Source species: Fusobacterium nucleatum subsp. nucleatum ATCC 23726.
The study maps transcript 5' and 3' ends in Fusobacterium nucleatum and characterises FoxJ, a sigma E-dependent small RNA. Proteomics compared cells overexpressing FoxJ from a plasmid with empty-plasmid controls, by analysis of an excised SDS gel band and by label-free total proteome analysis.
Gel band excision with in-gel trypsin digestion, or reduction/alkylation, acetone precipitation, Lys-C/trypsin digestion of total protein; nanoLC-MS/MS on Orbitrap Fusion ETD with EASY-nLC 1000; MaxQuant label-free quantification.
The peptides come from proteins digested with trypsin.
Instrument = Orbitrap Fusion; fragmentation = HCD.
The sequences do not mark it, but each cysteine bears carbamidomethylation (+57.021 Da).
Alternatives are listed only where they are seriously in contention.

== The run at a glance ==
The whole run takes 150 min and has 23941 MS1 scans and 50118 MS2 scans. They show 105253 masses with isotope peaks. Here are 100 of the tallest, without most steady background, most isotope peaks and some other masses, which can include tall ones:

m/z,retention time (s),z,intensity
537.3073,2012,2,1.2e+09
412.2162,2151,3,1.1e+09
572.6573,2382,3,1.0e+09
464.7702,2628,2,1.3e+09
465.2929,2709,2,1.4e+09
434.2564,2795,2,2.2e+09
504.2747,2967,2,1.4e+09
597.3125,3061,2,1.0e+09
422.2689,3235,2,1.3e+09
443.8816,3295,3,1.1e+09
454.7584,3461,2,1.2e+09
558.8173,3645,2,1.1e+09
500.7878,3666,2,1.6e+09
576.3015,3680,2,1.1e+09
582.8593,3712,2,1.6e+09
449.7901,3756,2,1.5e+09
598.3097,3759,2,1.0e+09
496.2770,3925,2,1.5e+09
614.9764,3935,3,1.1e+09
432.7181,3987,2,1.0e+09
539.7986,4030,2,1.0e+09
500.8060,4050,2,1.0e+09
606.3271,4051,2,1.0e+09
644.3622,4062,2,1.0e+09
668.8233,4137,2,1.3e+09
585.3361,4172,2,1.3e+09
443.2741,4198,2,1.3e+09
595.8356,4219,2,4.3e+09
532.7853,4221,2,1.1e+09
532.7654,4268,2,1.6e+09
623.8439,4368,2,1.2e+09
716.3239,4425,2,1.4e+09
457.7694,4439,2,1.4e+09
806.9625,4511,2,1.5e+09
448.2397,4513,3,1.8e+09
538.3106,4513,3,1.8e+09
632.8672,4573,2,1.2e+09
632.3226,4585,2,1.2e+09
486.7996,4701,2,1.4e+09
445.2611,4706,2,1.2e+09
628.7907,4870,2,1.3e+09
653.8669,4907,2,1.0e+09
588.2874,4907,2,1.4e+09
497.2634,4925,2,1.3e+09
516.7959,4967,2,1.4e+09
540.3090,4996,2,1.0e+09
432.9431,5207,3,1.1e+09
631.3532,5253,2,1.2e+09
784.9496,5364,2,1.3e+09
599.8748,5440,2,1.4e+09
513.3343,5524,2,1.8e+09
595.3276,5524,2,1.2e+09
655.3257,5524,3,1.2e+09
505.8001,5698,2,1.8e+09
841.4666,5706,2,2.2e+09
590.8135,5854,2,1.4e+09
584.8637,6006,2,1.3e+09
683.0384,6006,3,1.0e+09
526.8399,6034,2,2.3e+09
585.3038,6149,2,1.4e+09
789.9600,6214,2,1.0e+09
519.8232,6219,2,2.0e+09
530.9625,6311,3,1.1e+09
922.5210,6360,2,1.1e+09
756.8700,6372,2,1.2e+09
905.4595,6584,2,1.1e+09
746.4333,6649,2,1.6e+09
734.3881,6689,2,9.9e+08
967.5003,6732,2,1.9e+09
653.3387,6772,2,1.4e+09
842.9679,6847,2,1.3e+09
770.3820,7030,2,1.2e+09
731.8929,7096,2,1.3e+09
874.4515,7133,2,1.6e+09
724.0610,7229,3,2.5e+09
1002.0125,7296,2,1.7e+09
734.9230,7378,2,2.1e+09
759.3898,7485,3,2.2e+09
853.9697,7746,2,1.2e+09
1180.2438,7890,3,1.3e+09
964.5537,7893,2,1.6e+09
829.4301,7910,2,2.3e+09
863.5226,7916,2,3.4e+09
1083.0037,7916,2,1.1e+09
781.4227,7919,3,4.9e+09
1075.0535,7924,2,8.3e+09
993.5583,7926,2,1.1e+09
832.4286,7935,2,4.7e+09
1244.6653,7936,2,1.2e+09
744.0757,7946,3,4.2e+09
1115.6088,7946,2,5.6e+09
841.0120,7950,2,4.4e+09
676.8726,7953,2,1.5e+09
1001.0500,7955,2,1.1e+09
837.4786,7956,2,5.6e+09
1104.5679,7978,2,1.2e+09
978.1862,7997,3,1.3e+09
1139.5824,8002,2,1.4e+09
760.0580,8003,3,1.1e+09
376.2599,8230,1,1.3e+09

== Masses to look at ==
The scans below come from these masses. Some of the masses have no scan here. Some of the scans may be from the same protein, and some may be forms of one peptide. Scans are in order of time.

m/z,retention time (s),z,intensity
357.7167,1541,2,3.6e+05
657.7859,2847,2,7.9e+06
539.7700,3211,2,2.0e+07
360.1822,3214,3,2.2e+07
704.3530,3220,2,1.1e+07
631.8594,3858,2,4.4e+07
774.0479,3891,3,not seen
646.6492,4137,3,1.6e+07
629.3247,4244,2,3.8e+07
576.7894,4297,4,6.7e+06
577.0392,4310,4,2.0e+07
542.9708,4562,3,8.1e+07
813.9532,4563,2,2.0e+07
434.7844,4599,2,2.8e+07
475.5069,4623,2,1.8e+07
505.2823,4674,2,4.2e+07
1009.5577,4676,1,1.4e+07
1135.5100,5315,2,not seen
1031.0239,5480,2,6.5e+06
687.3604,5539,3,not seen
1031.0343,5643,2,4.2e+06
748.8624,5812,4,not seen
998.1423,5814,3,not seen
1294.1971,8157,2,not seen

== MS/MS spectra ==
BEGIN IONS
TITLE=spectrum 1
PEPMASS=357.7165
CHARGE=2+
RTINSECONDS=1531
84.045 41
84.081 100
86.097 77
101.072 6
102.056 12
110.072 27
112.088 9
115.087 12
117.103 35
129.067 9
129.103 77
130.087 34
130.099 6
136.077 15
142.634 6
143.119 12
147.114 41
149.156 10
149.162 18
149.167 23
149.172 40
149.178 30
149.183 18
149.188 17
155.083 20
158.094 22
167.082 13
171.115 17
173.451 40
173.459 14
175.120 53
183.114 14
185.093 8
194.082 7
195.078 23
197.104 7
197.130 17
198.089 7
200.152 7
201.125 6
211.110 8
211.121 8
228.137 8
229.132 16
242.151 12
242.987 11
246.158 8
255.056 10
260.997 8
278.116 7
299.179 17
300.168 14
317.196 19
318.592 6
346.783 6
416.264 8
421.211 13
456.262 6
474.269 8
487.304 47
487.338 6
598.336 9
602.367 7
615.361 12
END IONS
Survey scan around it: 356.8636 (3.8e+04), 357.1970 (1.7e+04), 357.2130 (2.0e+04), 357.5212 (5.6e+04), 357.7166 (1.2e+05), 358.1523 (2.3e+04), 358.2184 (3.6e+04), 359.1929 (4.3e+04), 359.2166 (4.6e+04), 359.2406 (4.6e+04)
Hits:
1. VQAVAAR | very strong, 99%
Peak labels:
84.045  immonium Q-NH3
101.072  immonium Q
112.088  immonium R-NH3
158.094  y1-NH3
175.120  y1
211.110  b2-NH3
228.137  b2
229.132  y2-NH3
246.158  y2
300.168  y3-NH3
317.196  y3
416.264  y4
487.304  y5
598.336  y6-NH3
615.361  y6

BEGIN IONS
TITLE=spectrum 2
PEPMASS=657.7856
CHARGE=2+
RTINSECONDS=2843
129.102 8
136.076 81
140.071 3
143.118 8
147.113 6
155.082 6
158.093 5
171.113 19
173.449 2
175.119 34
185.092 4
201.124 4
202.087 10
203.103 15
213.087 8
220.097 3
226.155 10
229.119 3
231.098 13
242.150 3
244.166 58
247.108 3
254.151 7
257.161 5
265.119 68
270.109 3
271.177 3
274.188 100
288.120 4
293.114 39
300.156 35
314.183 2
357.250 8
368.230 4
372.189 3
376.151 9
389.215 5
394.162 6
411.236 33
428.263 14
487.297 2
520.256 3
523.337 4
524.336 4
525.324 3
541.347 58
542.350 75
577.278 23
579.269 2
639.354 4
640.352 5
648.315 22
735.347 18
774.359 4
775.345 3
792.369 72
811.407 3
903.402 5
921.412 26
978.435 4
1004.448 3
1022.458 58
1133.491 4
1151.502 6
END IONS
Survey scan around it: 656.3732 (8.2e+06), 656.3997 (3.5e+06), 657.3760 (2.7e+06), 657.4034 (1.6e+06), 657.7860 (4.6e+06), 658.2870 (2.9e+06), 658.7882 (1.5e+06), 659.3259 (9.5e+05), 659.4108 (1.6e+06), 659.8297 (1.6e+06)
Hits:
1. YETEGSAGMDVR | very strong, 99%
Peak labels:
136.076  immonium Y
158.093  y1-NH3
175.119  y1
203.103  internal-ET-CO
213.087  internal-ET-H2O
231.098  internal-ET
257.161  y2-NH3
265.119  a2
270.109  internal-TEG-H2O
274.188  y2
288.120  internal-TEG
293.114  b2
372.189  y3-NH3
376.151  b3-H2O
389.215  y3
394.162  b3
520.256  y4
577.278  y5
648.315  y6
735.347  y7
774.359  y8-H2O
775.345  y8-NH3
792.369  y8
903.402  y9-H2O
921.412  y9
1004.448  y10-H2O
1022.458  y10
1133.491  y11-H2O
1151.502  y11

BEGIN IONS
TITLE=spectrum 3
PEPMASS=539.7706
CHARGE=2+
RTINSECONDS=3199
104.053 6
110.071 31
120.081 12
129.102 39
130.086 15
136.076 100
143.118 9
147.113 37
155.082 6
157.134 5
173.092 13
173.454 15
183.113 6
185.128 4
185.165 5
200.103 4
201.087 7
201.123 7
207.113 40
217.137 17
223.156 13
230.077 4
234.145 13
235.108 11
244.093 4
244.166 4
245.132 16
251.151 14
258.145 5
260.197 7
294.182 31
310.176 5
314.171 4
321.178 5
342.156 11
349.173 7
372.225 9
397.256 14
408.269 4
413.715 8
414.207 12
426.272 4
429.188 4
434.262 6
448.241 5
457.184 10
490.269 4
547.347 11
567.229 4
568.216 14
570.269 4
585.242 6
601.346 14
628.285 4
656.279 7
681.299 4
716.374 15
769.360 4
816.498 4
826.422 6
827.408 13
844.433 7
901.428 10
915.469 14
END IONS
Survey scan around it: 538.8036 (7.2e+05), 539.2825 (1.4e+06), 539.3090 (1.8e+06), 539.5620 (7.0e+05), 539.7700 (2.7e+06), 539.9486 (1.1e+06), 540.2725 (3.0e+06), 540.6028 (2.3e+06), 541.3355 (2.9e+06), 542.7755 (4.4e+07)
Hits:
1. YAQDGFHIK | very strong, 99%
Peak labels:
110.071  immonium H
120.081  immonium F
129.102  y1-H2O
130.086  y1-NH3
136.076  immonium Y
147.113  y1
200.103  internal-AQ
207.113  a2
223.156  internal-HI-CO
235.108  b2
244.093  internal-QD
251.151  internal-HI
260.197  y2
342.156  internal-GFH
397.256  y3
413.715  y7-H2O^2
414.207  y7-NH3^2
457.184  internal-DGFH
601.346  y5
716.374  y6
826.422  y7-H2O
827.408  y7-NH3
844.433  y7
915.469  y8

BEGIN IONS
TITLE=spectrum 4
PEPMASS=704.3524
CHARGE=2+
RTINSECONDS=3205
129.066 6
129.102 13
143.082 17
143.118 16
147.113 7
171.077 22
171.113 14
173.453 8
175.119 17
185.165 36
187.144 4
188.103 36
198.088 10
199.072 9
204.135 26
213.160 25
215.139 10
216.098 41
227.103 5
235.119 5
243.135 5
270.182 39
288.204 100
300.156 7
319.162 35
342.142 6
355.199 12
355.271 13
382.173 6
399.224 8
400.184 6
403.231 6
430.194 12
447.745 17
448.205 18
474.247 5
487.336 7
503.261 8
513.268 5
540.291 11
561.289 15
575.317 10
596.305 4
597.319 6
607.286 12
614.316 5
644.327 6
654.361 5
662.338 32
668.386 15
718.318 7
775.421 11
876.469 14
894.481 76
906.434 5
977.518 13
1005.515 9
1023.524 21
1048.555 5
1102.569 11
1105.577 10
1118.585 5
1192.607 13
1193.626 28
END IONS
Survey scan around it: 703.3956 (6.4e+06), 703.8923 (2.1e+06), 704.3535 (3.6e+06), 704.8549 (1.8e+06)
Hits:
1. NTSGATTITLEN(+0.98)GK | very strong, 99%
Peak labels:
129.102  y1-H2O
147.113  y1
188.103  a2
198.088  b2-H2O
199.072  b2-NH3
204.135  y2
216.098  b2
319.162  y3
342.142  b4-H2O
430.194  y4-H2O
448.205  y4
561.289  y5
644.327  y6-H2O
662.338  y6
775.421  y7
876.469  y8
977.518  y9
1048.555  y10
1105.577  y11
1192.607  y12

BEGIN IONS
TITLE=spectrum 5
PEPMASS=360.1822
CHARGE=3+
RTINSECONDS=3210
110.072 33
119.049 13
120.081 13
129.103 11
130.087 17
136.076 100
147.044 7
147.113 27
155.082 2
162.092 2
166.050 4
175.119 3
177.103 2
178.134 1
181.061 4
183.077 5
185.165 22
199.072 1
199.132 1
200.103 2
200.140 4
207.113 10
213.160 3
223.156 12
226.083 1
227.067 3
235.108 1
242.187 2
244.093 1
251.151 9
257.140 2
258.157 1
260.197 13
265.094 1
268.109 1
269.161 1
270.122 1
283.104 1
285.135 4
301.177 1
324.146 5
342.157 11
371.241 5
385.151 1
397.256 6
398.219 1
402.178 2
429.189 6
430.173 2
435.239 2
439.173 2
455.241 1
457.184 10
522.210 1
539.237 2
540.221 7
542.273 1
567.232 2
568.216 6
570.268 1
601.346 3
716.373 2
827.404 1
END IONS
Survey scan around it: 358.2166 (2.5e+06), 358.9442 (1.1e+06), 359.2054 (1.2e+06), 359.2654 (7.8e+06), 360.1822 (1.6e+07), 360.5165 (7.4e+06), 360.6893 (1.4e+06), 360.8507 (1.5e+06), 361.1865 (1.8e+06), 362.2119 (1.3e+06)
The same neutral mass as scan 3, at another charge and at about the same time. Recurring here: that scan's b2, y1, y2, y3, y5 and y6.
Hits:
1. YAQDGFHIK | very strong, 99%
Peak labels:
110.072  immonium H
120.081  immonium F
129.103  y1-H2O
130.087  y1-NH3
136.076  immonium Y
147.113  y1
199.132  y3^2
200.103  internal-AQ
207.113  a2
223.156  internal-HI-CO
235.108  b2
242.187  y2-H2O
244.093  internal-QD
251.151  internal-HI
257.140  internal-FH-CO
260.197  y2
285.135  internal-FH
301.177  y5^2
342.157  internal-GFH
397.256  y3
398.219  internal-FHI
455.241  internal-GFHI
457.184  internal-DGFH
601.346  y5
716.373  y6
827.404  y7-NH3

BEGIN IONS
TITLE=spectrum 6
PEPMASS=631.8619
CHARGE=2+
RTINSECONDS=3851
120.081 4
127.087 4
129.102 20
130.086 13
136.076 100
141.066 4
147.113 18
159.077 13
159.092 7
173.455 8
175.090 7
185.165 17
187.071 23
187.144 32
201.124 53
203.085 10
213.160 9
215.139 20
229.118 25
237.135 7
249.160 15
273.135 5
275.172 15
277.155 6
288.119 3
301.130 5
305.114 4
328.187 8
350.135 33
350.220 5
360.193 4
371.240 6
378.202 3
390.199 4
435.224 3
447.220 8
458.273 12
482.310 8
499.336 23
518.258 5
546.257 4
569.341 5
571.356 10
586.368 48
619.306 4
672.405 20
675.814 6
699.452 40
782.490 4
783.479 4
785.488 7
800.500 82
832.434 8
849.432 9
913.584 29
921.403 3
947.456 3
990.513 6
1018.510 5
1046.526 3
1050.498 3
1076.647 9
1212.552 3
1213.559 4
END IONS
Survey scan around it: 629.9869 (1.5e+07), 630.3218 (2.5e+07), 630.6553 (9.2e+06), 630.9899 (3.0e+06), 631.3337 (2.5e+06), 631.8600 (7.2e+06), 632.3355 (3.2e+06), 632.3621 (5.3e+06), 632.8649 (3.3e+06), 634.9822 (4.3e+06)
Hits:
1. GEYLTLSPVRK | weak, 50%
2. GEYITLSPVRK | weak, 50%
These differ only by I and L, which have the same mass.
Peak labels under the best match:
129.102  y1-H2O
130.086  y1-NH3
136.076  immonium Y
147.113  y1
159.077  a2
187.071  b2
187.144  internal-LT-CO
201.124  internal-LS
215.139  internal-LT
249.160  internal-YL-CO
277.155  internal-YL
350.135  b3
360.193  internal-YLT-H2O
378.202  internal-YLT
482.310  y4-NH3
499.336  y4
546.257  b5-H2O
569.341  y5-NH3
586.368  y5
699.452  y6
782.490  y7-H2O
783.479  y7-NH3
800.500  y7
913.584  y8
1076.647  y9

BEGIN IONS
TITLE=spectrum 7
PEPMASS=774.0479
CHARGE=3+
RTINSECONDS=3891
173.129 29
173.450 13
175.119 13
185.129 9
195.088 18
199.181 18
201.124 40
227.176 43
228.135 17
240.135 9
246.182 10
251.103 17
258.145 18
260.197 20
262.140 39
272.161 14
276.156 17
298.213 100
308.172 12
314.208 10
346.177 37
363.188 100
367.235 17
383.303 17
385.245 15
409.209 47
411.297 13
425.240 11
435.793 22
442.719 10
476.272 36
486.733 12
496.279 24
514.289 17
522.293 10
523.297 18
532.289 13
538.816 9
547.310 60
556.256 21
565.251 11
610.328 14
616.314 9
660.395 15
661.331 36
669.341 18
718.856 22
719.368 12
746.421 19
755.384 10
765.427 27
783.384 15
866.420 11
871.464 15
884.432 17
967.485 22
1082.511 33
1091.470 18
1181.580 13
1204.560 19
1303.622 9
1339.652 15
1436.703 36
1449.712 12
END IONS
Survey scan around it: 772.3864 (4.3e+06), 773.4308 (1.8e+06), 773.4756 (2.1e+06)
Hits:
1. HGITM(+15.99)LNTPGTVDSDYRGELK | very strong, 99%
Peak labels:
195.088  b2
240.135  internal-GTV-H2O
258.145  internal-GTV
260.197  y2
272.161  internal-GIT
308.172  b3
442.719  b8^2
556.256  b5
669.341  b6
718.856  y13^2
755.384  a7
765.427  y6
783.384  b7
866.420  b8-H2O
884.432  b8
967.485  y8
1082.511  y9
1181.580  y10
1339.652  y12
1436.703  y13

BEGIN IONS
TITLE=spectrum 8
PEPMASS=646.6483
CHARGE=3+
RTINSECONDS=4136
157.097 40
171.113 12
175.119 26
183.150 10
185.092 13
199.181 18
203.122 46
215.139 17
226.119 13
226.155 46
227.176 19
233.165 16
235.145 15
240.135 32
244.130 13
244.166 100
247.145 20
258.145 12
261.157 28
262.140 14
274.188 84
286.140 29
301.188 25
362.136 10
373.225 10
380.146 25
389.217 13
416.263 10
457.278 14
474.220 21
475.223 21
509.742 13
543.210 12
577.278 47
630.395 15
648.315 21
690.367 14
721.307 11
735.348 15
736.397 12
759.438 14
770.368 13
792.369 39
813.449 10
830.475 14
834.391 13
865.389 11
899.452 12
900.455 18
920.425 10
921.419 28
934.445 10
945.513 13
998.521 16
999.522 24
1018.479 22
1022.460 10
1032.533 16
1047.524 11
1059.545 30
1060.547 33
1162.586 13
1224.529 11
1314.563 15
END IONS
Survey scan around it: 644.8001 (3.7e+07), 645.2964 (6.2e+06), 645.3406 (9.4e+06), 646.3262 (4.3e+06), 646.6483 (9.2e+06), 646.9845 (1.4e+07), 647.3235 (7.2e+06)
Compared with scan 2, this peptide measures about 623.37 Da heavier. The peaks in common include scan 2's y2, y3, y5, y6, y7, y8, y9 and y10.
Hits:
1. GVELPKYETEGSAGMDVR | very strong, 99%
Peak labels:
157.097  b2
175.119  y1
258.145  a3
274.188  y2
286.140  b3
389.217  y3
577.278  y5
648.315  y6
735.348  y7
770.368  y14^2
792.369  y8
899.452  b8-NH3
921.419  y9
999.522  b9-H2O
1022.460  y10
1314.563  y12

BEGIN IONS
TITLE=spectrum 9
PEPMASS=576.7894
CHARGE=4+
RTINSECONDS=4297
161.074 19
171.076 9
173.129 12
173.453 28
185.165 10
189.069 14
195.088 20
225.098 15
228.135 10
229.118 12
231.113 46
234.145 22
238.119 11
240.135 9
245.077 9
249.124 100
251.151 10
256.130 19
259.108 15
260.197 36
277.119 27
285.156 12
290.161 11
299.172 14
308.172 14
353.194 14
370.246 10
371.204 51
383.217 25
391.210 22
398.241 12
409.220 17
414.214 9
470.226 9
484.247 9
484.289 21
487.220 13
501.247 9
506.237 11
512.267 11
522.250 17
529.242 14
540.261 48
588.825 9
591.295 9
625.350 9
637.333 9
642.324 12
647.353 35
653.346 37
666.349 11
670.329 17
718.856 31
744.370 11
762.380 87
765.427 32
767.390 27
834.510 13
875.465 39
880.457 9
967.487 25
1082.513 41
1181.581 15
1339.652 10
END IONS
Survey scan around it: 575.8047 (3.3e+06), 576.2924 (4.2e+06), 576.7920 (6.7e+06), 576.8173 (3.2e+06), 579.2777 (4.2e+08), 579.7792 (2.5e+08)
Against scan 7, this peptide measures about 15.99 Da lighter. Shared peaks include scan 7's b3, y2, y6, y8, y9, y10, y12 and y13^2. Moved by the same mass: scan 7's b5 to 540.261, b6 to 653.346, b7 to 767.390.
Hits:
1. HGITMLNTPGTVDSDYRGELK | very strong, 99%
Peak labels:
195.088  b2
238.119  internal-TPG-H2O
256.130  internal-TPG
260.197  y2
290.161  b3-H2O
308.172  b3
383.217  y6^2
391.210  b4-H2O
409.220  b4
470.226  internal-PGTVD
484.247  y8^2
506.237  internal-YRGE
512.267  a5
522.250  b5-H2O
540.261  b5
591.295  y10^2
625.350  a6
653.346  b6
670.329  y12^2
718.856  y13^2
765.427  y6
767.390  b7
880.457  y7
967.487  y8
1082.513  y9
1181.581  y10
1339.652  y12

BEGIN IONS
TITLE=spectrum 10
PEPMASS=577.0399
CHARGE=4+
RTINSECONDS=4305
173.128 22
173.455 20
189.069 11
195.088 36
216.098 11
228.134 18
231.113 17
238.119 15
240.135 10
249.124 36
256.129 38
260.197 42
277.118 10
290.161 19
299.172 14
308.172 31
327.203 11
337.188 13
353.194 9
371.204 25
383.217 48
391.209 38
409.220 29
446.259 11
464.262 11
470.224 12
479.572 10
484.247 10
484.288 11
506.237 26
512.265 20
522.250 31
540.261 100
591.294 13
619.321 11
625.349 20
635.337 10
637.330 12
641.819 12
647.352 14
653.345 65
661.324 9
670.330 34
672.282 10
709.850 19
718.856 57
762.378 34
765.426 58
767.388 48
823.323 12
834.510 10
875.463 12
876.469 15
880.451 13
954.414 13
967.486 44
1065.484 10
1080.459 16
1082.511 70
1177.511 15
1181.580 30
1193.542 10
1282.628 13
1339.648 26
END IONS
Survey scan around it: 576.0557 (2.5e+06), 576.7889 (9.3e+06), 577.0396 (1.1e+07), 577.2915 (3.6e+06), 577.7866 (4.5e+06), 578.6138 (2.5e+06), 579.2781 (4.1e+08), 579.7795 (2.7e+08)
Hits:
1. HGITMLNTPGTVDSDYRGELK selected as M+1 | very strong, 99%
Peak labels:
195.088  b2
216.098  internal-NT
228.134  internal-LN
238.119  internal-TPG-H2O
256.129  internal-TPG
260.197  y2
290.161  b3-H2O
308.172  b3
383.217  y6^2
391.209  b4-H2O
409.220  b4
446.259  y4
470.224  internal-PGTVD
479.572  y13^3
484.247  y8^2
506.237  internal-YRGE
512.265  a5
522.250  b5-H2O
540.261  b5
591.294  y10^2
625.349  a6
635.337  b6-H2O
641.819  y11^2
653.345  b6
661.324  y12-H2O^2
670.330  y12^2
709.850  y13-H2O^2
718.856  y13^2
765.426  y6
767.388  b7
880.451  y7
967.486  y8
1065.484  y9-NH3
1082.511  y9
1181.580  y10
1282.628  y11
1339.648  y12

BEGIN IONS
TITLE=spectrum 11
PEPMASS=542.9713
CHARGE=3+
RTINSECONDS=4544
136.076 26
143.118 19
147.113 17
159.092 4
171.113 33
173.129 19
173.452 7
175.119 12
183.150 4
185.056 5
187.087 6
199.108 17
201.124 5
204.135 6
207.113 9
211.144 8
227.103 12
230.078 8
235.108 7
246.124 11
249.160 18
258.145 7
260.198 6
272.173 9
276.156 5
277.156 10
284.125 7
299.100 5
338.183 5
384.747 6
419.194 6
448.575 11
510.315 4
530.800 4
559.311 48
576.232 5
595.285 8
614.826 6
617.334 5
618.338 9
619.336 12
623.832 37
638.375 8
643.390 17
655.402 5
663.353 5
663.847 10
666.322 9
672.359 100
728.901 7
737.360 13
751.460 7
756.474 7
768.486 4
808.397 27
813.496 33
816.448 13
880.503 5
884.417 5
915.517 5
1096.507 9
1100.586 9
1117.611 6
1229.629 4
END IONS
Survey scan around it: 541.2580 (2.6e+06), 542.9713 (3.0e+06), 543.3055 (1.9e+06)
Hits:
1. VAIPEGYEIQVRPR | very strong, 99%
Peak labels:
136.076  immonium Y
143.118  a2
171.113  b2
175.119  y1
183.150  internal-IP-CO
199.108  internal-PE-CO
211.144  internal-IP
227.103  internal-PE
272.173  y2
284.125  internal-PEG
384.747  y6^2
448.575  y11^3
510.315  y4-NH3
530.800  y8^2
559.311  y9^2
576.232  internal-PEGYE
614.826  y10-H2O^2
623.832  y10^2
638.375  y5-NH3
655.402  y5
663.353  y11-H2O^2
663.847  y11-NH3^2
672.359  y11^2
728.901  y12^2
751.460  y6-NH3
768.486  y6
880.503  y7-NH3
1100.586  y9-NH3
1117.611  y9
1229.629  y10-NH3

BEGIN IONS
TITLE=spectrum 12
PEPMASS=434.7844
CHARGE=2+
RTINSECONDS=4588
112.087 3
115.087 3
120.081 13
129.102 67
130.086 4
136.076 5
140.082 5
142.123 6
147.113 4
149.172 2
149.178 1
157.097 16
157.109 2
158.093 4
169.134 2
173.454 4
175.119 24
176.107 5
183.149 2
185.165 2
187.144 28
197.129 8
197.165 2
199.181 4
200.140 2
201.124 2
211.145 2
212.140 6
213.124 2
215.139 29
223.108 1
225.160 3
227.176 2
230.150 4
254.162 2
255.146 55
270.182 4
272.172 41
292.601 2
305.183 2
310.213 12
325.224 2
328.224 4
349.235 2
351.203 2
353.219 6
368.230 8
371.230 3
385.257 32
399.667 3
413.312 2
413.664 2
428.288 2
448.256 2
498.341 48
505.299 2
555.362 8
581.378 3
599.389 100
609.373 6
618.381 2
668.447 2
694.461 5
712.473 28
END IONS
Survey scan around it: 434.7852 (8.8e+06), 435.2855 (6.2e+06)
Hits:
1. GVITIIPR | very strong, 99%
Peak labels:
112.087  immonium R-NH3
129.102  a2
157.097  b2
157.109  y1-H2O
158.093  y1-NH3
175.119  y1
183.149  internal-IP-CO
187.144  internal-IT-CO
197.129  internal-IT-H2O
199.181  internal-II-CO
211.145  internal-IP
215.139  internal-IT
227.176  internal-II
254.162  y2-H2O
255.146  y2-NH3
270.182  b3
272.172  y2
310.213  internal-ITI-H2O
328.224  internal-ITI
353.219  b4-H2O
368.230  y3-NH3
371.230  b4
385.257  y3
498.341  y4
581.378  y5-H2O
599.389  y5
712.473  y6

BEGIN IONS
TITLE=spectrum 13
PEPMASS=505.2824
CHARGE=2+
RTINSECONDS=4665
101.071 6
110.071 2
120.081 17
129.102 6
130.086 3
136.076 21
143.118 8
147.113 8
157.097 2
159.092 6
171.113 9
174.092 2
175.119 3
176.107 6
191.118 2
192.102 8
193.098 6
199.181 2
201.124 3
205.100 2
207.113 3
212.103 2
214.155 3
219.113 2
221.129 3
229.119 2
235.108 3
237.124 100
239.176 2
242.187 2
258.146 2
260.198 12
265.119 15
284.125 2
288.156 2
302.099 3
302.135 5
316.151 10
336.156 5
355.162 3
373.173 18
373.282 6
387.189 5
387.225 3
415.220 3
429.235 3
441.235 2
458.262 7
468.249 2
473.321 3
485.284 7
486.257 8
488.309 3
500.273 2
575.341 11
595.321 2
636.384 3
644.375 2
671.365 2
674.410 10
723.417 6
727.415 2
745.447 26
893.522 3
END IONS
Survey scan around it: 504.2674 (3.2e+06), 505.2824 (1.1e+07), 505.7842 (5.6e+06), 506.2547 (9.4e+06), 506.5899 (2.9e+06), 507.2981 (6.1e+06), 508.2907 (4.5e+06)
Hits:
1. TYAVSDILK | very strong, 99%
Peak labels:
129.102  y1-H2O
130.086  y1-NH3
136.076  immonium Y
143.118  internal-AV-CO
147.113  y1
171.113  internal-AV
201.124  internal-DI-CO
207.113  internal-YA-CO
229.119  internal-DI
235.108  internal-YA
237.124  a2
242.187  y2-H2O
258.146  internal-AVS
260.198  y2
265.119  b2
284.125  internal-VSD-H2O
302.135  internal-VSD
316.151  internal-SDI
336.156  b3
373.173  internal-AVSD
373.282  y3
415.220  internal-VSDI
429.235  internal-SDIL
488.309  y4
575.341  y5
674.410  y6
745.447  y7

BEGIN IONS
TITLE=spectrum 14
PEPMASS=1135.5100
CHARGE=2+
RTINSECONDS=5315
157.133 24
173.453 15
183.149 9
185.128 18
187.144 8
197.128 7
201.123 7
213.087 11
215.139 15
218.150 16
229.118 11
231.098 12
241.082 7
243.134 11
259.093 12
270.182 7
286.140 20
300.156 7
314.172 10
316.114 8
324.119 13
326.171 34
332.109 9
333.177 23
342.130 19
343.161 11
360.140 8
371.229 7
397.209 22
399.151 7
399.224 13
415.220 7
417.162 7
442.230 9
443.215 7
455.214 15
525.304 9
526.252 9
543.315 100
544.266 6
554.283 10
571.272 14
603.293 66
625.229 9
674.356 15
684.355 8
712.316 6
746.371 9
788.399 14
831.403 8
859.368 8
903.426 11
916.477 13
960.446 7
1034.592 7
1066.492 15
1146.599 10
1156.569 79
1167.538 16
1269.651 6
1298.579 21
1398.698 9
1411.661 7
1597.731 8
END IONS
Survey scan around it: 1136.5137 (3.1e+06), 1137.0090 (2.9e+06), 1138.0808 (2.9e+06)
Hits:
1. AIEETEGEIMTYDNMPIDAK | very strong, 99%
Peak labels:
157.133  a2
185.128  b2
201.123  y2-NH3
218.150  y2
300.156  internal-GEI
314.172  b3
316.114  internal-EGE
326.171  internal-PID
333.177  y3
342.130  internal-EET-H2O
360.140  internal-EET
397.209  internal-PIDA
415.220  a4
417.162  internal-ETEG
443.215  b4
525.304  y5-H2O
526.252  b5-H2O
543.315  y5
544.266  b5
674.356  y6
712.316  b7-H2O
788.399  y7
859.368  b8
903.426  y8
1066.492  y9
1167.538  y10
1298.579  y11
1411.661  y12
1597.731  y14

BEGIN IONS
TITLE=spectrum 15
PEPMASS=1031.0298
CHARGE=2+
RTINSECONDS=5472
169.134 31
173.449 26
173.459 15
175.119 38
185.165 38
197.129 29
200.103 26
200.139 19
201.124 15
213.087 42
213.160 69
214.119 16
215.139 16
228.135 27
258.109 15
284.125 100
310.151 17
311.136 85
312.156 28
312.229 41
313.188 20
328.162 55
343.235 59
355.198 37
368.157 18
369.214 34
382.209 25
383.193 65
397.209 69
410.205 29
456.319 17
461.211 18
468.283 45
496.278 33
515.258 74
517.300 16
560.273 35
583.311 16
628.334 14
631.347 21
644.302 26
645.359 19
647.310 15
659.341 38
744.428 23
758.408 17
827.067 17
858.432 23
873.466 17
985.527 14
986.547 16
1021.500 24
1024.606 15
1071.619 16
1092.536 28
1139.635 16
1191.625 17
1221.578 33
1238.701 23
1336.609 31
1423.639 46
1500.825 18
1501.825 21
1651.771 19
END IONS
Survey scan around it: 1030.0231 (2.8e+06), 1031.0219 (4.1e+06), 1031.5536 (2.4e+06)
Hits:
1. VIVVNLSN(+0.98)EAYTIEPNER | very strong, 99%
Peak labels:
175.119  y1
185.165  a2
213.160  b2
312.229  b3
313.188  internal-VVN
515.258  y4
644.302  y5
858.432  y7
1021.500  y8
1092.536  y9
1221.578  y10
1336.609  y11
1423.639  y12

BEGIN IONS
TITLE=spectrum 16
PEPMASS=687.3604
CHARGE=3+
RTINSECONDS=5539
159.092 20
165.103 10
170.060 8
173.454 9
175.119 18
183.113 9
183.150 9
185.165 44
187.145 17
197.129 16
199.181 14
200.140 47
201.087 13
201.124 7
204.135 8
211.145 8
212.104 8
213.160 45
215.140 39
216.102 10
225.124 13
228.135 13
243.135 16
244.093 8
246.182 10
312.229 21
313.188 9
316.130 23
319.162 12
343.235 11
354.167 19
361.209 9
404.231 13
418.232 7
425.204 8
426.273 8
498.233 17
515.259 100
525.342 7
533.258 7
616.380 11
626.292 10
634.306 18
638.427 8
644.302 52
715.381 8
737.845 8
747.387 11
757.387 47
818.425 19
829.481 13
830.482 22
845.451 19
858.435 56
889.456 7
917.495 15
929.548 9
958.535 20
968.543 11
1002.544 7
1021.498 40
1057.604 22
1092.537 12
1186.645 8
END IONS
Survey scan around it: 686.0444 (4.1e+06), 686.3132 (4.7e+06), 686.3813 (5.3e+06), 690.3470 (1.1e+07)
Relative to scan 15, the neutral mass is about 0.99 Da lighter. Shared peaks include scan 15's b2, b3, y1, y4, y5, y7, y8 and y9.
Hits:
1. VIVVNLSNEAYTIEPNER | very strong, 99%
Peak labels:
175.119  y1
183.113  internal-LS-H2O
185.165  a2
187.145  internal-TI-CO
197.129  internal-TI-H2O
200.140  internal-NL-CO
201.087  internal-EA
201.124  internal-LS
212.104  internal-PN
213.160  b2
215.140  internal-TI
225.124  internal-IE-H2O
228.135  internal-NL
243.135  internal-IE
244.093  internal-NE
312.229  b3
313.188  internal-VVN
426.273  internal-IVVN
498.233  y4-NH3
515.259  y4
525.342  b5
626.292  y5-H2O
638.427  b6
644.302  y5
757.387  y6
858.435  y7
968.543  b9
1021.498  y8
1092.537  y9

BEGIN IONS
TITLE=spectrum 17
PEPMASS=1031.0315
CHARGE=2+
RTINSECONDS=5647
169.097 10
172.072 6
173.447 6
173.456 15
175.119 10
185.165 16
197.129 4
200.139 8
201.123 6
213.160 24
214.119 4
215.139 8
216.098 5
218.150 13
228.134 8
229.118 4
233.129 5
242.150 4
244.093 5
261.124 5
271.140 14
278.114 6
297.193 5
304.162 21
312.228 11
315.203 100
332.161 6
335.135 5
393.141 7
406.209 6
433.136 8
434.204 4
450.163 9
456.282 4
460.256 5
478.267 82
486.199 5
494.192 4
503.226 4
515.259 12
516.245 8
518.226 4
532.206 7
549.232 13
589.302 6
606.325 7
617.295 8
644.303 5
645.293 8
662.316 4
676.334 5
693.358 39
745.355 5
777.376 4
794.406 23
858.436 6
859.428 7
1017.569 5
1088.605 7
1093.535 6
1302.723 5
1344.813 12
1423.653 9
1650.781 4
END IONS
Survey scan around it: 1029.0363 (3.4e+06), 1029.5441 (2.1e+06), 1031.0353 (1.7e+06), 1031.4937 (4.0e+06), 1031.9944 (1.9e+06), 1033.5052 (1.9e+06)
Same precursor as scan 15, but 3 min later. A modification may sit on another residue here, which would move the fragments between the two sites. Recurring here: that scan's b2, b3, y1 and y12.
Hits:
1. VIVVNLSNEAYTIEPN(+0.98)ER | strong, 95%
Peak labels:
175.119  y1
185.165  a2
213.160  b2
304.162  y2
312.228  b3
516.245  y4
645.293  y5
859.428  y7
1093.535  y9
1423.653  y12
1650.781  y14

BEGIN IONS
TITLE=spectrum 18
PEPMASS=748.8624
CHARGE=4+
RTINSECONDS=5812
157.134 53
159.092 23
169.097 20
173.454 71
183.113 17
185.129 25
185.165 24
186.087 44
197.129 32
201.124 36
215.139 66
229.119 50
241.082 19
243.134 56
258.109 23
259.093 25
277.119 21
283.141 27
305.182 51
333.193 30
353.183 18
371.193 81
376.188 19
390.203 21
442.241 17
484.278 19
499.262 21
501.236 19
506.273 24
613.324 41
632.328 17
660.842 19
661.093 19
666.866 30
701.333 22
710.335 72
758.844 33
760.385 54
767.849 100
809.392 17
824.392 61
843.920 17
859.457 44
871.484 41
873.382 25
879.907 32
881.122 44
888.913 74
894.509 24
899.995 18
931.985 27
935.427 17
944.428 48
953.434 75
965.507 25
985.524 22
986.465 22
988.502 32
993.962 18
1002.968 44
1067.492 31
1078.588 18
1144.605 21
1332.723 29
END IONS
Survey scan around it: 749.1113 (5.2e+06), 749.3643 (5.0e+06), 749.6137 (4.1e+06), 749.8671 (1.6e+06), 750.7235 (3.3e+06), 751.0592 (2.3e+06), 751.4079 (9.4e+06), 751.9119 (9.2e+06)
Hits:
1. IEQIEFVEVEELDSTERGEGGFGHTGK | very strong, 99%
Peak labels:
201.124  internal-VE-CO
215.139  a2
229.119  internal-VE
241.082  internal-EE-H2O
243.134  b2
258.109  internal-EQ
259.093  internal-EE
277.119  internal-EF
305.182  y3
353.183  b3-H2O
371.193  b3
376.188  internal-EFV
390.203  internal-IEF
442.241  y4
484.278  b4
499.262  y5
613.324  b5
701.333  y14-H2O^2
710.335  y14^2
758.844  y15-H2O^2
760.385  b6
767.849  y15^2
824.392  y16^2
859.457  b7
879.907  y17-H2O^2
888.913  y17^2
944.428  y18-H2O^2
953.434  y18^2
988.502  b8
993.962  y19-H2O^2
1002.968  y19^2
1067.492  y20^2

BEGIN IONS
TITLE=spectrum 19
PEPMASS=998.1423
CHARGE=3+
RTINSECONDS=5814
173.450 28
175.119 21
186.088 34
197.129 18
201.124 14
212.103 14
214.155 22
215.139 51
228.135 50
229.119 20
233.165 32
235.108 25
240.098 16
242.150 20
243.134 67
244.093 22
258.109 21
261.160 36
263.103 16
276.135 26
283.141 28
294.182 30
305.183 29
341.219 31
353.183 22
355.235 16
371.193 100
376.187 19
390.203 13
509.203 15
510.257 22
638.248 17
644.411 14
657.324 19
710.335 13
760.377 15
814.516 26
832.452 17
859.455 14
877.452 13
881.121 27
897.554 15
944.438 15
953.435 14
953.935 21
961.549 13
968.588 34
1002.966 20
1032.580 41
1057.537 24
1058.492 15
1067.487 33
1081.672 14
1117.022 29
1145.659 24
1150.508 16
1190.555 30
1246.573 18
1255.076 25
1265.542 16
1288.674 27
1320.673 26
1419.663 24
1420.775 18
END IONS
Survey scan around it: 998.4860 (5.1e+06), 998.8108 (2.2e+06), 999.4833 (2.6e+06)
Same neutral mass as scan 18, at another charge and at about the same time. The peaks in common include scan 18's b2, b3, b7, y3, y14^2, y18^2, y19^2 and y20^2.
Hits:
1. IEQIEFVEVEELDSTERGEGGFGHTGK | strong, 90%
Peak labels:
215.139  a2
243.134  b2
244.093  internal-GEG
305.183  y3
353.183  b3-H2O
371.193  b3
376.187  internal-EFV
390.203  internal-IEF
710.335  y14^2
859.455  b7
944.438  y18-H2O^2
953.435  y18^2
953.935  y18^2 isotope
1002.966  y19^2
1058.492  y20-H2O^2
1067.487  y20^2
1117.022  b19^2
1190.555  y22^2
1246.573  y23-NH3^2
1255.076  y23^2
1419.663  y14
Looks chimeric with: DFNETDEIAM(+15.99)GIEIVKR [z=2] - y1 175.119, b2 263.103, y5 644.411, y7 814.516, y8 961.549, y9 1032.580

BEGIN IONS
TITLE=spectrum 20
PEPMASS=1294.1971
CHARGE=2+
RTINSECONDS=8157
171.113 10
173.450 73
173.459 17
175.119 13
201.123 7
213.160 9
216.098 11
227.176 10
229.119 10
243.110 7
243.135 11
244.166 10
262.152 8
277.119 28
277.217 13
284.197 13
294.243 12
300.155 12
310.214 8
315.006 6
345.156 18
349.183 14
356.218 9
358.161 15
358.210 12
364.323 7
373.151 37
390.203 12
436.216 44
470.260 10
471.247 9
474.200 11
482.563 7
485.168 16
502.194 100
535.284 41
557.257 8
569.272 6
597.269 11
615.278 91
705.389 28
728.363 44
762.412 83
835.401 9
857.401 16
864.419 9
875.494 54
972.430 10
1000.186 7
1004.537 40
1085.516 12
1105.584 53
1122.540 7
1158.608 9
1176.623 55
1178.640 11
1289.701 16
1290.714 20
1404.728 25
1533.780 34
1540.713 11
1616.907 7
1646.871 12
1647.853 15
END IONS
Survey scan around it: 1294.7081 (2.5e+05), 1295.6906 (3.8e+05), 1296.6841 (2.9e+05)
Hits: unknown

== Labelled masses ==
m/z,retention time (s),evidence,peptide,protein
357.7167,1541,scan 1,VQAVAAR,SpoIID/LytB domain protein (D5RDS9)
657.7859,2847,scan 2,YETEGSAGMDVR,dut
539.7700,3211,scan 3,YAQDGFHIK,SpoIID/LytB domain protein (D5RDS9)
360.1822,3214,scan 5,YAQDGFHIK,SpoIID/LytB domain protein (D5RDS9)
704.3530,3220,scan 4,NTSGATTITLEN(+0.98)GK,SpoIID/LytB domain protein (D5RDS9)
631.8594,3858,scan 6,GEYLTLSPVRK (I or L uncertain),SpoIID/LytB domain protein (D5RDS9)
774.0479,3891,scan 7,HGITM(+15.99)LNTPGTVDSDYRGELK,dut
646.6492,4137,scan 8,GVELPKYETEGSAGMDVR,dut
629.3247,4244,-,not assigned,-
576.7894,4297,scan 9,HGITMLNTPGTVDSDYRGELK,dut
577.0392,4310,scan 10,HGITMLNTPGTVDSDYRGELK selected as M+1,dut
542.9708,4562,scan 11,VAIPEGYEIQVRPR,dut
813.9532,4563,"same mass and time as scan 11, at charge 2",VAIPEGYEIQVRPR,dut
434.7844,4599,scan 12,GVITIIPR,SpoIID/LytB domain protein (D5RDS9)
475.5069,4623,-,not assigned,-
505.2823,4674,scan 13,TYAVSDILK,SpoIID/LytB domain protein (D5RDS9)
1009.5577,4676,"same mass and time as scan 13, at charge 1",TYAVSDILK,SpoIID/LytB domain protein (D5RDS9)
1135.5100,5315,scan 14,AIEETEGEIMTYDNMPIDAK,SpoIID/LytB domain protein (D5RDS9)
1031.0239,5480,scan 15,VIVVNLSN(+0.98)EAYTIEPNER,dut
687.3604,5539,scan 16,VIVVNLSNEAYTIEPNER,dut
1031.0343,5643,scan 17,VIVVNLSNEAYTIEPN(+0.98)ER,dut
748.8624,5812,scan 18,IEQIEFVEVEELDSTERGEGGFGHTGK,a variant or close relative of dut
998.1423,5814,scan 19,IEQIEFVEVEELDSTERGEGGFGHTGK,a variant or close relative of dut
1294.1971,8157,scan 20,not assigned,-

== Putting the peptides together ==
- Scans 1, 3, 4, 5, 6, 12, 13 and 14: 7 peptides of SpoIID/LytB domain protein (HMPREF0397_1364, D5RDS9). These scans cover residues 346-359, 373-383, 393-400, 435-450, 453-461 and 481-500 of its 516 residues.
- Scans 2, 7, 8, 9, 10, 11, 15, 16, 17, 18 and 19: 6 peptides of Deoxyuridine 5'-triphosphate nucleotidohydrolase (dut, Q8RER7) or of its close relatives.